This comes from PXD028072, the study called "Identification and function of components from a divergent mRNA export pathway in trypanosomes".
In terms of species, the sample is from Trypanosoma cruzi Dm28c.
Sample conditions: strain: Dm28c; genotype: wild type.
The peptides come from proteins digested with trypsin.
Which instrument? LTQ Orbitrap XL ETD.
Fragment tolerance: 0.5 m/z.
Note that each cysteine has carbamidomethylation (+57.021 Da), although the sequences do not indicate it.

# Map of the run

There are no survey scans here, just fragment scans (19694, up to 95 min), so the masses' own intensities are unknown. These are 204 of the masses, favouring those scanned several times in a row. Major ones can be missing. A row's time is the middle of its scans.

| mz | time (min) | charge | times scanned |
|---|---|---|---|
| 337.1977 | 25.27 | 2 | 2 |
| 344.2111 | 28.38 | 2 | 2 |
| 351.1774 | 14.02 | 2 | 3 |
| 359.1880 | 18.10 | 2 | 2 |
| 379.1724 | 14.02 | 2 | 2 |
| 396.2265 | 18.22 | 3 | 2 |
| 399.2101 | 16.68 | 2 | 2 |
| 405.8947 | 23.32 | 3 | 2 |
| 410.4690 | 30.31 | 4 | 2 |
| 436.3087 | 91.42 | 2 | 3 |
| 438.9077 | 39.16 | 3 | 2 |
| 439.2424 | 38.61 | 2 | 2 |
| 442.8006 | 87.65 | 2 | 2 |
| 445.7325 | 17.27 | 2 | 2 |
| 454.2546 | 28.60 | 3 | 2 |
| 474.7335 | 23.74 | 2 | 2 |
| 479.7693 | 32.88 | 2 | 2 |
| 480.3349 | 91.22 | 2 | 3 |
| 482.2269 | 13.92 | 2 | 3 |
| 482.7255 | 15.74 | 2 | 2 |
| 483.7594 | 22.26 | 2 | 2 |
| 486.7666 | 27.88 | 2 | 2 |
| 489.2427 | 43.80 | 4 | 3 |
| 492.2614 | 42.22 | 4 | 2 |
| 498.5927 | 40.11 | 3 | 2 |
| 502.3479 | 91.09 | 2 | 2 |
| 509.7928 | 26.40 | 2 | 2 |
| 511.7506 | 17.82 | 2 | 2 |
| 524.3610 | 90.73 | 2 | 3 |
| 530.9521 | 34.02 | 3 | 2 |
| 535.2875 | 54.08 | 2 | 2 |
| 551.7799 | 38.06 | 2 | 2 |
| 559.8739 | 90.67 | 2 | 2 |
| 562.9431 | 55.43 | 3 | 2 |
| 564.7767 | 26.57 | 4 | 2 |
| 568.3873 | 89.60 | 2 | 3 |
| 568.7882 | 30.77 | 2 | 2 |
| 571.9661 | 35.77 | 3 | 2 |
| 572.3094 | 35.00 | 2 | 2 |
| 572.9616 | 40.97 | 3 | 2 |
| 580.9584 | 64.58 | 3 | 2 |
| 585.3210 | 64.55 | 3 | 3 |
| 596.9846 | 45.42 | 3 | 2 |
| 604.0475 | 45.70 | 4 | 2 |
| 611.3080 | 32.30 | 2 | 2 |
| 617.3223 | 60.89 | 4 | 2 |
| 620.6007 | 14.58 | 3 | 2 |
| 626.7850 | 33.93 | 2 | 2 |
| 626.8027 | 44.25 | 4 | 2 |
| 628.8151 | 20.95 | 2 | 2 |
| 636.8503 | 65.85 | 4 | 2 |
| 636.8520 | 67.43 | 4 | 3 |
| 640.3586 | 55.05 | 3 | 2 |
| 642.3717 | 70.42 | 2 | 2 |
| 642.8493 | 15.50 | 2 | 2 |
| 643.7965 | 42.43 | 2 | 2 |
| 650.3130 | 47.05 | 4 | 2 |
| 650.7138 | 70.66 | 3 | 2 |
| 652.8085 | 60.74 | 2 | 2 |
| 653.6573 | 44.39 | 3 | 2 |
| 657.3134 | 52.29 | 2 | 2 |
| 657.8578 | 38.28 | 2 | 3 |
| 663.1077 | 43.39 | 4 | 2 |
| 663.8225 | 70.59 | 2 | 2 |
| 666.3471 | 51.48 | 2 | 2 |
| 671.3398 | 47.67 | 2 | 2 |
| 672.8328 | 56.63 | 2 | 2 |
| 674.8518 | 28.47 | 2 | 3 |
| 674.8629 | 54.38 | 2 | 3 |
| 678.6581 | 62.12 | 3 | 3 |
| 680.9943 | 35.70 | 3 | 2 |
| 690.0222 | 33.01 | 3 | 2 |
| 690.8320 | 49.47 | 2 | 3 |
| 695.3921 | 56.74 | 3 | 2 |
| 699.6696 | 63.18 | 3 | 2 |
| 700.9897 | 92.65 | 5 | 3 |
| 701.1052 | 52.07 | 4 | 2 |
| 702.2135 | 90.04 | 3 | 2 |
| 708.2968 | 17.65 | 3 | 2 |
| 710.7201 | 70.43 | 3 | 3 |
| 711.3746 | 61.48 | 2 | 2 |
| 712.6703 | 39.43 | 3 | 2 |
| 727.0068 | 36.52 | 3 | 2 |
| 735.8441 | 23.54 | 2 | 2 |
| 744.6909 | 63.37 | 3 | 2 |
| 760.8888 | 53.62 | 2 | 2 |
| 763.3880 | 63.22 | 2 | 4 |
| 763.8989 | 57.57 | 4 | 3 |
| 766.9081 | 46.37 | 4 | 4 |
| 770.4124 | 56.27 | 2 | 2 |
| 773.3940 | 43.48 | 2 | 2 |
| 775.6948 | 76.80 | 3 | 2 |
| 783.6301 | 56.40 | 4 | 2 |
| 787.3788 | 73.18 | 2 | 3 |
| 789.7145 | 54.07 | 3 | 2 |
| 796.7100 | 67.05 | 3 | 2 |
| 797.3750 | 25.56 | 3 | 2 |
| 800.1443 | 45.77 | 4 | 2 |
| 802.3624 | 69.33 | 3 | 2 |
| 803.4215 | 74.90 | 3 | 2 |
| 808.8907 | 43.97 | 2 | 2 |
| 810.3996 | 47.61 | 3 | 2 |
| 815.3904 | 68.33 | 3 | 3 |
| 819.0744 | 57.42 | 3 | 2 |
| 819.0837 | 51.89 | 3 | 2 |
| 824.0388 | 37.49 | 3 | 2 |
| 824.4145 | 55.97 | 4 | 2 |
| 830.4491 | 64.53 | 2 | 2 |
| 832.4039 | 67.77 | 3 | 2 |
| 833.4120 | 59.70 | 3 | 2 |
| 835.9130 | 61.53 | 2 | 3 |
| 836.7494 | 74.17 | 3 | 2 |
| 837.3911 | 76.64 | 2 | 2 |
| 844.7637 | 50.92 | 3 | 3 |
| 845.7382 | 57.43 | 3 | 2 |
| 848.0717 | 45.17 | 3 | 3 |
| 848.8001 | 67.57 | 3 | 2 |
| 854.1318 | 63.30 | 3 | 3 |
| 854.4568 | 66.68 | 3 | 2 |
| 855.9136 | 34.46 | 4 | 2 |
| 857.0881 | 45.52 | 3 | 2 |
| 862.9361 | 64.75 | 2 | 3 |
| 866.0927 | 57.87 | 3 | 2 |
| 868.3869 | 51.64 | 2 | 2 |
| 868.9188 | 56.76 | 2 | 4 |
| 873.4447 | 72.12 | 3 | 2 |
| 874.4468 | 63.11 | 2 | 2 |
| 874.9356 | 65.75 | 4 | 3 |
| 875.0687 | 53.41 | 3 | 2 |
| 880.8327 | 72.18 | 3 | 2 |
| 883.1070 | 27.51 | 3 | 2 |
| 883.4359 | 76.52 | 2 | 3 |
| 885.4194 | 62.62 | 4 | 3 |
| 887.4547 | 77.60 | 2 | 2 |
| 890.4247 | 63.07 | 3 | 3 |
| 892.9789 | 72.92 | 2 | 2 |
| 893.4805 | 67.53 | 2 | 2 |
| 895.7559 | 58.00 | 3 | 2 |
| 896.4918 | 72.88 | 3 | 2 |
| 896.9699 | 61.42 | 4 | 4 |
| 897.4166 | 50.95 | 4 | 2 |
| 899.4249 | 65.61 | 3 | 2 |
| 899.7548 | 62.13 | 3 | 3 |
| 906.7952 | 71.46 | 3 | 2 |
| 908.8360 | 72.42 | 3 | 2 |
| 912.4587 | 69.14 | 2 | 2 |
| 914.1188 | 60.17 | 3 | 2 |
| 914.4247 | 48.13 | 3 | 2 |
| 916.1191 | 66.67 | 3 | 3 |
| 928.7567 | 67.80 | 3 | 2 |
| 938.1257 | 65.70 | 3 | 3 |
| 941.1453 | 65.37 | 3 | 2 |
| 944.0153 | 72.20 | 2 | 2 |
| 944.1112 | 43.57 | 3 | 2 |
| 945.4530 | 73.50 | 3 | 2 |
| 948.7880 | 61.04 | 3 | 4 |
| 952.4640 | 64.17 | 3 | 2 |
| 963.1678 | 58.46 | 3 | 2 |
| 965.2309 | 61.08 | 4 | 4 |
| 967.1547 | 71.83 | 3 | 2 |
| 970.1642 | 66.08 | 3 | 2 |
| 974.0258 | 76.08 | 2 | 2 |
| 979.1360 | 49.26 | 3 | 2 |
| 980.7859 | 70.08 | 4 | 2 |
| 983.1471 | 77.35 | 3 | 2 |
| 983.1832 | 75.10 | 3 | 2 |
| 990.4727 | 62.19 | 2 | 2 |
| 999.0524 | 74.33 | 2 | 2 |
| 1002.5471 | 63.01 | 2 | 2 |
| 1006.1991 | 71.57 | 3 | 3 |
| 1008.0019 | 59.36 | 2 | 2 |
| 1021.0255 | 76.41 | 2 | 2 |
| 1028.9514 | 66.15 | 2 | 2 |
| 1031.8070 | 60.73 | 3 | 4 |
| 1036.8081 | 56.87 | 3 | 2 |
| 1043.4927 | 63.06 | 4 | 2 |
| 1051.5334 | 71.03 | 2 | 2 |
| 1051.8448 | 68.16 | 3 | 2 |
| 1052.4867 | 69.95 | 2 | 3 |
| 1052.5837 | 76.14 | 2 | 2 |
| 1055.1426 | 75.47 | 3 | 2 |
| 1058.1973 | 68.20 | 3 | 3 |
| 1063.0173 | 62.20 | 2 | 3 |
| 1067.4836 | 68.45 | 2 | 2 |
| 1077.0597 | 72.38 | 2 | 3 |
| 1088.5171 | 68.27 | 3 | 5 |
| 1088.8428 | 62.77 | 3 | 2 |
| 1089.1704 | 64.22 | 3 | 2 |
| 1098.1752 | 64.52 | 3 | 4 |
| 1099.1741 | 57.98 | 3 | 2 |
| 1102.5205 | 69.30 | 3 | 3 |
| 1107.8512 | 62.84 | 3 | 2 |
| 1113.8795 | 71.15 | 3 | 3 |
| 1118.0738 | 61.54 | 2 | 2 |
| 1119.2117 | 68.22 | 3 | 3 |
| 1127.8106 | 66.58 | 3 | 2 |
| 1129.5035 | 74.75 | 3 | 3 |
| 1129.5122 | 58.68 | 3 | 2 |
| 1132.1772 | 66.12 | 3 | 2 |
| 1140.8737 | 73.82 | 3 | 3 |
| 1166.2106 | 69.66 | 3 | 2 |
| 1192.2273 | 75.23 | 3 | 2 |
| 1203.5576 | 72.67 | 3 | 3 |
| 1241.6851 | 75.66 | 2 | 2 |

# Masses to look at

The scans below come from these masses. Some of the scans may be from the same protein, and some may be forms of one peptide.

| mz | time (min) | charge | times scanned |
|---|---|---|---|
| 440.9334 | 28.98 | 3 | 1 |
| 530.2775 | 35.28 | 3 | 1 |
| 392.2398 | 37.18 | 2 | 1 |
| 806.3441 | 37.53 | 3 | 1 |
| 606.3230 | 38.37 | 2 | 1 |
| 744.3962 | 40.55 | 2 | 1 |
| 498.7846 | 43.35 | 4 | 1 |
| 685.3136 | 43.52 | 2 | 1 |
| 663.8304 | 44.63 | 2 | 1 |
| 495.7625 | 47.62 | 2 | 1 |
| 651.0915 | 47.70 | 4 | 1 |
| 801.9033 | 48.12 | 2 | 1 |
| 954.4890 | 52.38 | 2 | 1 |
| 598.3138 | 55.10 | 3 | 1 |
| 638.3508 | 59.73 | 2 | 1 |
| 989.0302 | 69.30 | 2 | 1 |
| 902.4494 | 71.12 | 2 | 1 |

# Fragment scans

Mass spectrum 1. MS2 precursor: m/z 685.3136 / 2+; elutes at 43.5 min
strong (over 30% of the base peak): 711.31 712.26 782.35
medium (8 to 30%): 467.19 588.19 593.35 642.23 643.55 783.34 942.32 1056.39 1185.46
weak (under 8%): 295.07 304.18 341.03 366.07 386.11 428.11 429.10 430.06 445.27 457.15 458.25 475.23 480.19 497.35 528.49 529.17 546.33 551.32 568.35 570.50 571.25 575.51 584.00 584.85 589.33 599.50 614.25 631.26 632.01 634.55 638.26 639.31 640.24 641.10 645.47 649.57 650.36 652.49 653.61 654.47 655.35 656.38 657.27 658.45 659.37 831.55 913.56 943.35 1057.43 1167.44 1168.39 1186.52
Top hit: AIENCAPFYER
Confidence: 0.99
Assigned peaks: 304.18 is y2, 428.11 is b4, 467.19 is y3, 571.25 is b5-17, 588.19 is b5, 589.33 is b5+i, 593.35 is y9^2, 614.25 is y4, 631.26 is a6, 642.23 is b6-17, 659.37 is b6, 711.31 is y5, 712.26 is y5+i, 782.35 is y6, 783.34 is y6+i, 942.32 is y7, 943.35 is y7+i, 1056.39 is y8, 1057.43 is y8+i, 1168.39 is y9-17, 1185.46 is y9, 1186.52 is y9+i

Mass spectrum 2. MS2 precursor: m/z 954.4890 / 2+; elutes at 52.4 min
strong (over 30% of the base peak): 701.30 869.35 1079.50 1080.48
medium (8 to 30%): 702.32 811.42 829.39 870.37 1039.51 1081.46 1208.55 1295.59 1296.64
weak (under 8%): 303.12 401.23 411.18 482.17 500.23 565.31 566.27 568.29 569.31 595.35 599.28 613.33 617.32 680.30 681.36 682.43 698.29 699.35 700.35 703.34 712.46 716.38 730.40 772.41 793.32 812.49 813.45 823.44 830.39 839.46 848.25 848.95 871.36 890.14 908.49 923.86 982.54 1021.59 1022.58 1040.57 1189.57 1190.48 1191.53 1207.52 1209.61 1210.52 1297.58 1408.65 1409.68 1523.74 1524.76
Top hit: IVATDLSEPLPAPADDAGR
Confidence: 0.99
Assigned peaks: 303.12 is y3, 482.17 is b5-18, 500.23 is b5, 595.35 is b6-18, 613.33 is b6, 682.43 is b7-18, 701.30 is y7, 702.32 is y7+i, 772.41 is y8, 811.42 is b8-18, 812.49 is b8-18+i, 829.39 is b8, 830.39 is b8+i, 869.35 is y9, 870.37 is y9+i, 908.49 is b9-18, 982.54 is y10, 1021.59 is b10-18, 1022.58 is b10-18+i, 1039.51 is b10, 1079.50 is y11, 1080.48 is y11+i, 1189.57 is b12-18, 1190.48 is y12-18, 1207.52 is b12, 1208.55 is y12, 1209.61 is y12+i, 1295.59 is y13, 1296.64 is y13+i, 1408.65 is y14, 1409.68 is y14+i

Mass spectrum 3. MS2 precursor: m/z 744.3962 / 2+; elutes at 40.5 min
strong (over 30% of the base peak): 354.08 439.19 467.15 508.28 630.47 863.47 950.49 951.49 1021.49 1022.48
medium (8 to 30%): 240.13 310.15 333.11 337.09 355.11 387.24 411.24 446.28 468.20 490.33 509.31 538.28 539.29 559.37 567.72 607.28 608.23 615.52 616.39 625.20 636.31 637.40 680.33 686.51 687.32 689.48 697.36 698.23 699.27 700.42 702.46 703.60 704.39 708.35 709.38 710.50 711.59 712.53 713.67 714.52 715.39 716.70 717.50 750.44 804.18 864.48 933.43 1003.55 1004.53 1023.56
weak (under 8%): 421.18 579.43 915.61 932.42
Top hit: [Gln->pyro-Glu]-QQNLASLNKPTYK
Confidence: 0.99
Assigned peaks: 240.13 is b2, 310.15 is y2, 337.09 is b3-17, 354.08 is b3, 355.11 is b3+i, 411.24 is y3, 439.19 is a4, 467.15 is b4, 468.20 is b4+i, 508.28 is y4, 509.31 is y4+i, 538.28 is b5, 539.29 is b5+i, 607.28 is b6-18, 625.20 is b6, 636.31 is y5, 750.44 is y6, 863.47 is y7, 864.48 is y7+i, 932.42 is y8-18, 933.43 is y8-17, 950.49 is y8, 951.49 is y8+i, 1003.55 is y9-18, 1004.53 is y9-17, 1021.49 is y9, 1022.48 is y9+i

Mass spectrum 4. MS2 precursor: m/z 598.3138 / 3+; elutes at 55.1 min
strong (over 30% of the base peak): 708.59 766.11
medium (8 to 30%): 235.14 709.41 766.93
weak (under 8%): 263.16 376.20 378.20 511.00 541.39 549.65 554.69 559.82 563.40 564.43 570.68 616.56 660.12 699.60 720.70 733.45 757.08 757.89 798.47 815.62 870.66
Top hit: YVDPSLTFHPFITQK
Confidence: 0.99
Assigned peaks: 235.14 is a2, 263.16 is b2, 378.20 is b3, 511.00 is y13^3, 660.12 is y11^2, 708.59 is y12^2, 733.45 is y6, 757.08 is y13-18^2, 766.11 is y13^2

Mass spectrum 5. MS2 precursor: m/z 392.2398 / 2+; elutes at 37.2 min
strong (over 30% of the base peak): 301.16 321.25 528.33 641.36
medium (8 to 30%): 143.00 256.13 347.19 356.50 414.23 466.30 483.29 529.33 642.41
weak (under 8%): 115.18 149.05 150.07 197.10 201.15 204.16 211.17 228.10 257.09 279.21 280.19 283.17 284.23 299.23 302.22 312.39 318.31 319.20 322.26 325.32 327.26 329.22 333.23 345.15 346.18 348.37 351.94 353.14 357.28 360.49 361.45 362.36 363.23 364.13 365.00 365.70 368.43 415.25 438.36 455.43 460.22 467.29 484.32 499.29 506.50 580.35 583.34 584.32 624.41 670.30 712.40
Top hit: AALNLPGK
Confidence: 0.99
Assigned peaks: 143.00 is b2, 204.16 is y2, 228.10 is a3, 256.13 is b3, 283.17 is y3-18, 301.16 is y3, 321.25 is y6^2, 353.14 is b4-17, 356.50 is y7^2, 414.23 is y4, 415.25 is y4+i, 466.30 is b5-17, 467.29 is b5-17+i, 483.29 is b5, 484.32 is b5+i, 528.33 is y5, 529.33 is y5+i, 580.35 is b6, 641.36 is y6, 642.41 is y6+i, 712.40 is y7

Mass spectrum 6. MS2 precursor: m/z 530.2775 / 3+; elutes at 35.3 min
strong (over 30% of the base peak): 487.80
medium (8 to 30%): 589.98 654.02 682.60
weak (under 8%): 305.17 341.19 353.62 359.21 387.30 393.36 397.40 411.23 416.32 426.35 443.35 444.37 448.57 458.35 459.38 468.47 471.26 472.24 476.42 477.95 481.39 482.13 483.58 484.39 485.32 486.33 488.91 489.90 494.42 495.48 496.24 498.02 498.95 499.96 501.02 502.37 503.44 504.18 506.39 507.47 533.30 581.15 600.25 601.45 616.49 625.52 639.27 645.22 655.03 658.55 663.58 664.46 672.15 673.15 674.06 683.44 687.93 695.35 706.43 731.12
Top hit: AGPGGALNGTSPHLSPR
Confidence: 0.99
Assigned peaks: 411.23 is b6, 472.24 is y4, 476.42 is y9^2, 487.80 is y15^3, 589.98 is y11^2, 625.52 is y12^2, 654.02 is y13^2, 682.60 is y14^2, 731.12 is y15^2

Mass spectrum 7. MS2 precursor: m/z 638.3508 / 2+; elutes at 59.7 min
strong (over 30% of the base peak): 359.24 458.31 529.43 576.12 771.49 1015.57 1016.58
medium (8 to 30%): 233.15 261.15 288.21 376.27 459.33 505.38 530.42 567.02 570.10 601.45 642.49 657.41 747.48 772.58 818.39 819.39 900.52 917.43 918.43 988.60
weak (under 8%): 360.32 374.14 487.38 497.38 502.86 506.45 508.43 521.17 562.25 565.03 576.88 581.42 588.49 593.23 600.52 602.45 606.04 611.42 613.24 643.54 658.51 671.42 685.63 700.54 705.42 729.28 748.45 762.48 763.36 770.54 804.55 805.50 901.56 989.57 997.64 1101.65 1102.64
Top hit: FIDEELAVALR
Confidence: 0.85
Competing matches: FLDEELAVALR [0.15]
Assigned peaks, taking the likeliest candidate: 233.15 is a2, 261.15 is b2, 288.21 is y2, 359.24 is y3, 360.32 is y3+i, 376.27 is b3, 458.31 is y4, 459.33 is y4+i, 487.38 is b4-18, 505.38 is b4, 506.45 is b4+i, 508.43 is y9^2, 529.43 is y5, 530.42 is y5+i, 565.03 is y10^2, 642.49 is y6, 643.54 is y6+i, 729.28 is b6-18, 747.48 is b6, 748.45 is b6+i, 771.49 is y7, 772.58 is y7+i, 818.39 is b7, 819.39 is b7+i, 900.52 is y8, 901.56 is y8+i, 917.43 is b8, 918.43 is b8+i, 988.60 is b9, 989.57 is b9+i, 997.64 is y9-18, 1015.57 is y9, 1016.58 is y9+i, 1101.65 is b10, 1102.64 is b10+i

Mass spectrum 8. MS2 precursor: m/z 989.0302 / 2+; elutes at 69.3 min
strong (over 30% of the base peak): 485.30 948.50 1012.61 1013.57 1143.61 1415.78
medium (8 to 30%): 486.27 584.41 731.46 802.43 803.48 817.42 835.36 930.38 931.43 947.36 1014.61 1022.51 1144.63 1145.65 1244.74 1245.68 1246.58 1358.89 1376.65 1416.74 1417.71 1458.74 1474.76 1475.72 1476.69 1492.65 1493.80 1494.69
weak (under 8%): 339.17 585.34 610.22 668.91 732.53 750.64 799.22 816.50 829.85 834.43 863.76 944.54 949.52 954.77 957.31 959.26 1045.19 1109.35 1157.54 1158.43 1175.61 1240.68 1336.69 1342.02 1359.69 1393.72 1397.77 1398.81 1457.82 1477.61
Top hit: FLSDVGNTMPIAFVPLQK
Confidence: 0.99
Assigned peaks: 485.30 is y4, 486.27 is y4+i, 584.41 is y5, 585.34 is y5+i, 731.46 is y6, 732.53 is y6+i, 802.43 is y7, 816.50 is b8-18, 817.42 is b8-17, 834.43 is b8, 947.36 is b9-18, 948.50 is b9-17, 949.52 is b9-17+i, 1012.61 is y9, 1013.57 is y9+i, 1143.61 is y10, 1144.63 is y10+i, 1157.54 is b11-18, 1175.61 is b11, 1244.74 is y11, 1245.68 is y11+i, 1358.89 is y12, 1376.65 is b13-17, 1393.72 is b13, 1397.77 is y13-18, 1398.81 is y13-17, 1415.78 is y13, 1416.74 is y13+i, 1474.76 is b14-18, 1475.72 is b14-17, 1476.69 is b14-17+i, 1492.65 is b14, 1493.80 is b14+i

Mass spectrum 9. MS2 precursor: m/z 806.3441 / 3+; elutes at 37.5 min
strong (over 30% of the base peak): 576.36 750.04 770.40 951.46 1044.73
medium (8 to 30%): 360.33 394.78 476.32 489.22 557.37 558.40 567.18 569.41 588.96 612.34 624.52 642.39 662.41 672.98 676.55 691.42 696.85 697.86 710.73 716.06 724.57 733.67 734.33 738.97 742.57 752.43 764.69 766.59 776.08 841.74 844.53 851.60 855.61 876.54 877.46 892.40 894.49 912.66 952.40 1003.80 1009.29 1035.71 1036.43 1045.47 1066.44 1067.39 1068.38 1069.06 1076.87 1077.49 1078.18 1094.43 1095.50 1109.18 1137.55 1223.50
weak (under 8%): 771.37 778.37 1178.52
Top hit: AEEPCQHEIEQDYPDSEGVGK
Confidence: 0.99
Assigned peaks: 360.33 is y4, 394.78 is y8^2, 476.32 is y9^2, 489.22 is y5, 576.36 is y6, 612.34 is b10^2, 662.41 is y12^2, 676.55 is b11^2, 691.42 is y7, 770.40 is y8-18, 951.46 is y9, 952.40 is y9+i, 1044.73 is y18^2, 1066.44 is y10, 1067.39 is y10+i, 1094.43 is b9, 1095.50 is b9+i, 1109.18 is y19^2, 1223.50 is b10

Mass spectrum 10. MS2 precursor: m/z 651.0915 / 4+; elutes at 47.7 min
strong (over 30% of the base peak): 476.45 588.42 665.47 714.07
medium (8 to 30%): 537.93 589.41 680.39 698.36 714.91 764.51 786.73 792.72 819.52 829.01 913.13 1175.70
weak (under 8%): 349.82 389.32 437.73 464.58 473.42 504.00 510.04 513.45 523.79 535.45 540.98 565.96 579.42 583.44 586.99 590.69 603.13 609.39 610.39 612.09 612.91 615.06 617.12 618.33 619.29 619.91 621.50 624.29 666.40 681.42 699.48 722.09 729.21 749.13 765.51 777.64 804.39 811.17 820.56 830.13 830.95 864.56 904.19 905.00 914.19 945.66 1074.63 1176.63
Top hit: LLERPAPPAETPPYSFHPEISPR
Confidence: 0.99
Assigned peaks: 476.45 is y12^3, 537.93 is b10^2, 588.42 is b11^2, 609.39 is b5, 665.47 is y11^2, 680.39 is b6, 698.36 is y6, 699.48 is y6+i, 714.07 is y12^2, 764.51 is y13^2, 786.73 is y21-18^3 or y21-17^3, 792.72 is y21^3, 829.01 is y14^2, 864.56 is y15^2, 913.13 is y16^2, 945.66 is b9, 1074.63 is b10, 1175.70 is b11, 1176.63 is b11+i

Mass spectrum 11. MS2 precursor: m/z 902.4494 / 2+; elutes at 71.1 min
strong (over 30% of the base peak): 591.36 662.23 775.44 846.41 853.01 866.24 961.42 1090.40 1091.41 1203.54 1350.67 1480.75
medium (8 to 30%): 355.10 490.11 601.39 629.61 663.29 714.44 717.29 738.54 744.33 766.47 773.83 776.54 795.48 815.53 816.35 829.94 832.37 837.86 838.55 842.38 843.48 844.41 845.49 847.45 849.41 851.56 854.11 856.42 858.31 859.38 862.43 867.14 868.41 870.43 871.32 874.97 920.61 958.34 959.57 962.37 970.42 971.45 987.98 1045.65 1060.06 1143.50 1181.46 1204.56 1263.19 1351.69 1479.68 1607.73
Top hit: VPQEFLEDALATWER
Confidence: 0.99
Assigned peaks: 490.11 is y3, 591.36 is y4, 601.39 is b5, 662.23 is y5, 663.29 is y5+i, 714.44 is b6, 775.44 is y6, 776.54 is y6+i, 843.48 is b7, 844.41 is b7+i, 846.41 is y7, 847.45 is y7+i, 853.01 is y14^2, 958.34 is b8, 961.42 is y8, 962.37 is y8+i, 1090.40 is y9, 1091.41 is y9+i, 1203.54 is y10, 1204.56 is y10+i, 1350.67 is y11, 1351.69 is y11+i, 1479.68 is y12, 1607.73 is y13

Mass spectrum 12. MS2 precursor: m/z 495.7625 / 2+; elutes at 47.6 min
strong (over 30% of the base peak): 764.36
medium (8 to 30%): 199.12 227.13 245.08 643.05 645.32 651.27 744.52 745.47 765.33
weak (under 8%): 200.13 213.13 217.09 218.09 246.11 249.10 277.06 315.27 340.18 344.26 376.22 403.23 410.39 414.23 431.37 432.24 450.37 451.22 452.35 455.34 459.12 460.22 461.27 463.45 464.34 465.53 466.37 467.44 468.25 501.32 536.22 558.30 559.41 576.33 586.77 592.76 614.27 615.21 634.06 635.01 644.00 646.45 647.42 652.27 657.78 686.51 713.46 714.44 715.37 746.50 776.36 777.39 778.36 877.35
Top hit: LILDMEEK
Confidence: 0.99
Assigned peaks: 199.12 is a2, 227.13 is b2, 340.18 is b3, 455.34 is b4, 536.22 is y4, 558.30 is a5, 651.27 is y5, 652.27 is y5+i, 715.37 is b6, 764.36 is y6, 765.33 is y6+i, 877.35 is y7

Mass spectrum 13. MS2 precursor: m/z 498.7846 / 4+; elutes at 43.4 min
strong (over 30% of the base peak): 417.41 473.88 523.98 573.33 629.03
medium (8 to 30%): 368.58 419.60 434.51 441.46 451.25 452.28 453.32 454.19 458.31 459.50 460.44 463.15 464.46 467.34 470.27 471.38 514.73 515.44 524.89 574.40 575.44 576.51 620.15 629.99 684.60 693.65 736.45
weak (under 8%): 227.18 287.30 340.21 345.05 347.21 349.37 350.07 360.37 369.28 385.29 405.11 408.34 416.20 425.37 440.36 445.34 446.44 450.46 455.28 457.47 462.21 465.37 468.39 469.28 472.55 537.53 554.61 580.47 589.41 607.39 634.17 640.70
Top hit: HKVLEEPLPTFKPEISK
Confidence: 0.90
Assigned peaks: 417.41 is b7^2, 458.31 is y4-18, 473.88 is b8^2, 523.98 is y9^2, 573.33 is y5, 574.40 is y5+i, 576.51 is y15^3, 580.47 is y10^2, 607.39 is b5, 629.03 is y11^2, 693.65 is y12^2, 736.45 is b6

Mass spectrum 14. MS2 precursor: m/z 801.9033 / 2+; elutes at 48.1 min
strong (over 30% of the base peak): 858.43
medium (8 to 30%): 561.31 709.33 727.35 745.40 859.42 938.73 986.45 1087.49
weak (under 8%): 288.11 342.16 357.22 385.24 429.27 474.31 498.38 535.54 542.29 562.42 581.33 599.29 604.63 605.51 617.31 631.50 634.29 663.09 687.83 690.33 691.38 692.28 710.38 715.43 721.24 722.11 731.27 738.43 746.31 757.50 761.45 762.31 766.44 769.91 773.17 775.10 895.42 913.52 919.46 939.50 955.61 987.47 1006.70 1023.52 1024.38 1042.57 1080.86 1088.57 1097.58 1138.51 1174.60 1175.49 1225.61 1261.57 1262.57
Top hit: DLLSSTQPAESGEIR
Confidence: 0.99
Assigned peaks: 342.16 is b3, 429.27 is b4, 474.31 is y4, 498.38 is b5-18, 561.31 is y5, 562.42 is y5+i, 599.29 is b6-18, 617.31 is b6, 631.50 is y12^2, 687.83 is y13^2, 690.33 is y6, 727.35 is b7-18, 745.40 is b7, 746.31 is b7+i, 761.45 is y7, 858.43 is y8, 859.42 is y8+i, 895.42 is b9-18, 986.45 is y9, 987.47 is y9+i, 1042.57 is b10, 1087.49 is y10, 1088.57 is y10+i, 1174.60 is y11, 1175.49 is y11+i, 1261.57 is y12, 1262.57 is y12+i

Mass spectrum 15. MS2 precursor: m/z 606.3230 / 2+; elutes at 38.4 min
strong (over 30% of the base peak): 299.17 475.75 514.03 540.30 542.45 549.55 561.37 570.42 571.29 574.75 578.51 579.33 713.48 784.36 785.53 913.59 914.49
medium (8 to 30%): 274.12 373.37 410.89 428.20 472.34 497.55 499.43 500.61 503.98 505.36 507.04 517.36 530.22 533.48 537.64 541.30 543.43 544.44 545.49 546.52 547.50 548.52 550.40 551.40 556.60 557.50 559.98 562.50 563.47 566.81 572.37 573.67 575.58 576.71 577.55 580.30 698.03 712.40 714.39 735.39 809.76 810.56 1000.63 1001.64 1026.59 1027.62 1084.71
Top hit: NALEANPEVVR
Confidence: 0.99
Assigned peaks: 274.12 is y2, 299.17 is b3, 373.37 is y3, 428.20 is b4, 499.43 is b5, 514.03 is y9^2, 549.55 is y10^2, 713.48 is y6, 714.39 is y6+i, 784.36 is y7, 785.53 is y7+i, 913.59 is y8, 914.49 is y8+i, 1026.59 is y9, 1027.62 is y9+i

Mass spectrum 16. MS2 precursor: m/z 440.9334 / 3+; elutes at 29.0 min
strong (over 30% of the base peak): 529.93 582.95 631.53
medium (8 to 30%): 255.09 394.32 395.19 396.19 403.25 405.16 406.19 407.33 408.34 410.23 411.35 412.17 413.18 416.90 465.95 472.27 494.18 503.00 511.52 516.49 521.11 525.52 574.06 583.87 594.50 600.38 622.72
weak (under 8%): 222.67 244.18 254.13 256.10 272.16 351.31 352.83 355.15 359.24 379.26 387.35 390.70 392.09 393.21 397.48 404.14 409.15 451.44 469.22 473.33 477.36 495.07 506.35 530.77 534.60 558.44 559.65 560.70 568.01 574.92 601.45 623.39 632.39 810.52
Top hit: RPTRPIQLSPR
Confidence: 0.99
Assigned peaks: 255.09 is y2-17, 272.16 is y2, 355.15 is b3, 359.24 is y3, 406.19 is y7^2, 472.27 is y4, 516.49 is b9-18^2, 525.52 is b9^2 or y9-18^2, 574.06 is b10^2 or y10-18^2, 582.95 is y10^2, 600.38 is y5, 601.45 is y5+i, 810.52 is y7

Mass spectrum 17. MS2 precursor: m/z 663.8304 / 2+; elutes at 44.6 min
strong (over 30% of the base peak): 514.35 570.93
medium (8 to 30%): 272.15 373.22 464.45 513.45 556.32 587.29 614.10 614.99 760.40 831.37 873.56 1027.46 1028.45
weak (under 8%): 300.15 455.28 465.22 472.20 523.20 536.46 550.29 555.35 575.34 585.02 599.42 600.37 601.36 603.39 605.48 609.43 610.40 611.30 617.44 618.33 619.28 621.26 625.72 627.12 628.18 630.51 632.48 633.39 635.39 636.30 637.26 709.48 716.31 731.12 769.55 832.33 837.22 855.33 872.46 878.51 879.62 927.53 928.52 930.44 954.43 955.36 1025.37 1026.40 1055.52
Top hit: ADLPVDEDVTPR
Confidence: 0.99
Assigned peaks: 272.15 is y2 or a3, 300.15 is b3, 373.22 is y3, 455.28 is y4-17, 472.20 is y4, 514.35 is y9^2, 570.93 is y10^2, 587.29 is y5, 611.30 is b6, 716.31 is y6, 831.37 is y7, 832.33 is y7+i, 855.33 is b8, 930.44 is y8, 954.43 is b9, 955.36 is b9+i, 1027.46 is y9, 1028.45 is y9+i, 1055.52 is b10

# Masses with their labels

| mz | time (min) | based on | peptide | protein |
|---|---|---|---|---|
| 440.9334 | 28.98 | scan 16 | RPTRPIQLSPR | Uncharacterized protein (V5C216) |
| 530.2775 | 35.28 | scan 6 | AGPGGALNGTSPHLSPR | Uncharacterized protein (V5C216) |
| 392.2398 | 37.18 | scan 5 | AALNLPGK | Uncharacterized protein (V5C216) |
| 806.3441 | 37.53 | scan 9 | AEEPCQHEIEQDYPDSEGVGK | Uncharacterized protein (V5C216) |
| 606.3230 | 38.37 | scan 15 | NALEANPEVVR | Uncharacterized protein (V5C216) |
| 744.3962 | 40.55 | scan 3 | [Gln->pyro-Glu]-QQNLASLNKPTYK | Uncharacterized protein (V5C216) |
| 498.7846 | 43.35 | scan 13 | HKVLEEPLPTFKPEISK | Uncharacterized protein (V5C216) |
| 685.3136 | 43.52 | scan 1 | AIENCAPFYER | Uncharacterized protein (V5C216) |
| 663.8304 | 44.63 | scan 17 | ADLPVDEDVTPR | Uncharacterized protein (V5BXS1) |
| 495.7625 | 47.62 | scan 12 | LILDMEEK | Uncharacterized protein (V5C216) |
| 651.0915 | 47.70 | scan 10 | LLERPAPPAETPPYSFHPEISPR | Uncharacterized protein (V5C216) |
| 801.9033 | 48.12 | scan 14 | DLLSSTQPAESGEIR | Uncharacterized protein (V5C216) |
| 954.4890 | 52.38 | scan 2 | IVATDLSEPLPAPADDAGR | Uncharacterized protein (V5C216) |
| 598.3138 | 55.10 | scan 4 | YVDPSLTFHPFITQK | Uncharacterized protein (V5C216) |
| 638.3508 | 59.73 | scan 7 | FIDEELAVALR | Uncharacterized protein (V5C216) |
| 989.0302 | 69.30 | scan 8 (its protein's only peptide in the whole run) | FLSDVGNTMPIAFVPLQK | Putative cytochrome c oxidase assembly protein (A0A2V2V303) (rests on one peptide) |
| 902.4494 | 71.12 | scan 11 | VPQEFLEDALATWER | Uncharacterized protein (V5BXS1) |

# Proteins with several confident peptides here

- Scans 1, 2, 3, 4, 5, 6, 7, 9, 10, 12, 13, 14, 15 and 16: 14 peptides of Uncharacterized protein (TCDM_00274, V5C216). These scans cover residues 26-38, 233-251, 300-342, 374-388, 470-477, 655-662, 722-738, 764-780, 803-813, 840-873 and 1021-1035 of its 1048 residues.
- Scans 11 and 17: 2 peptides of Uncharacterized protein (TCDM_01859, V5BXS1). These scans cover residues 5-19 and 68-79 of its 620 residues.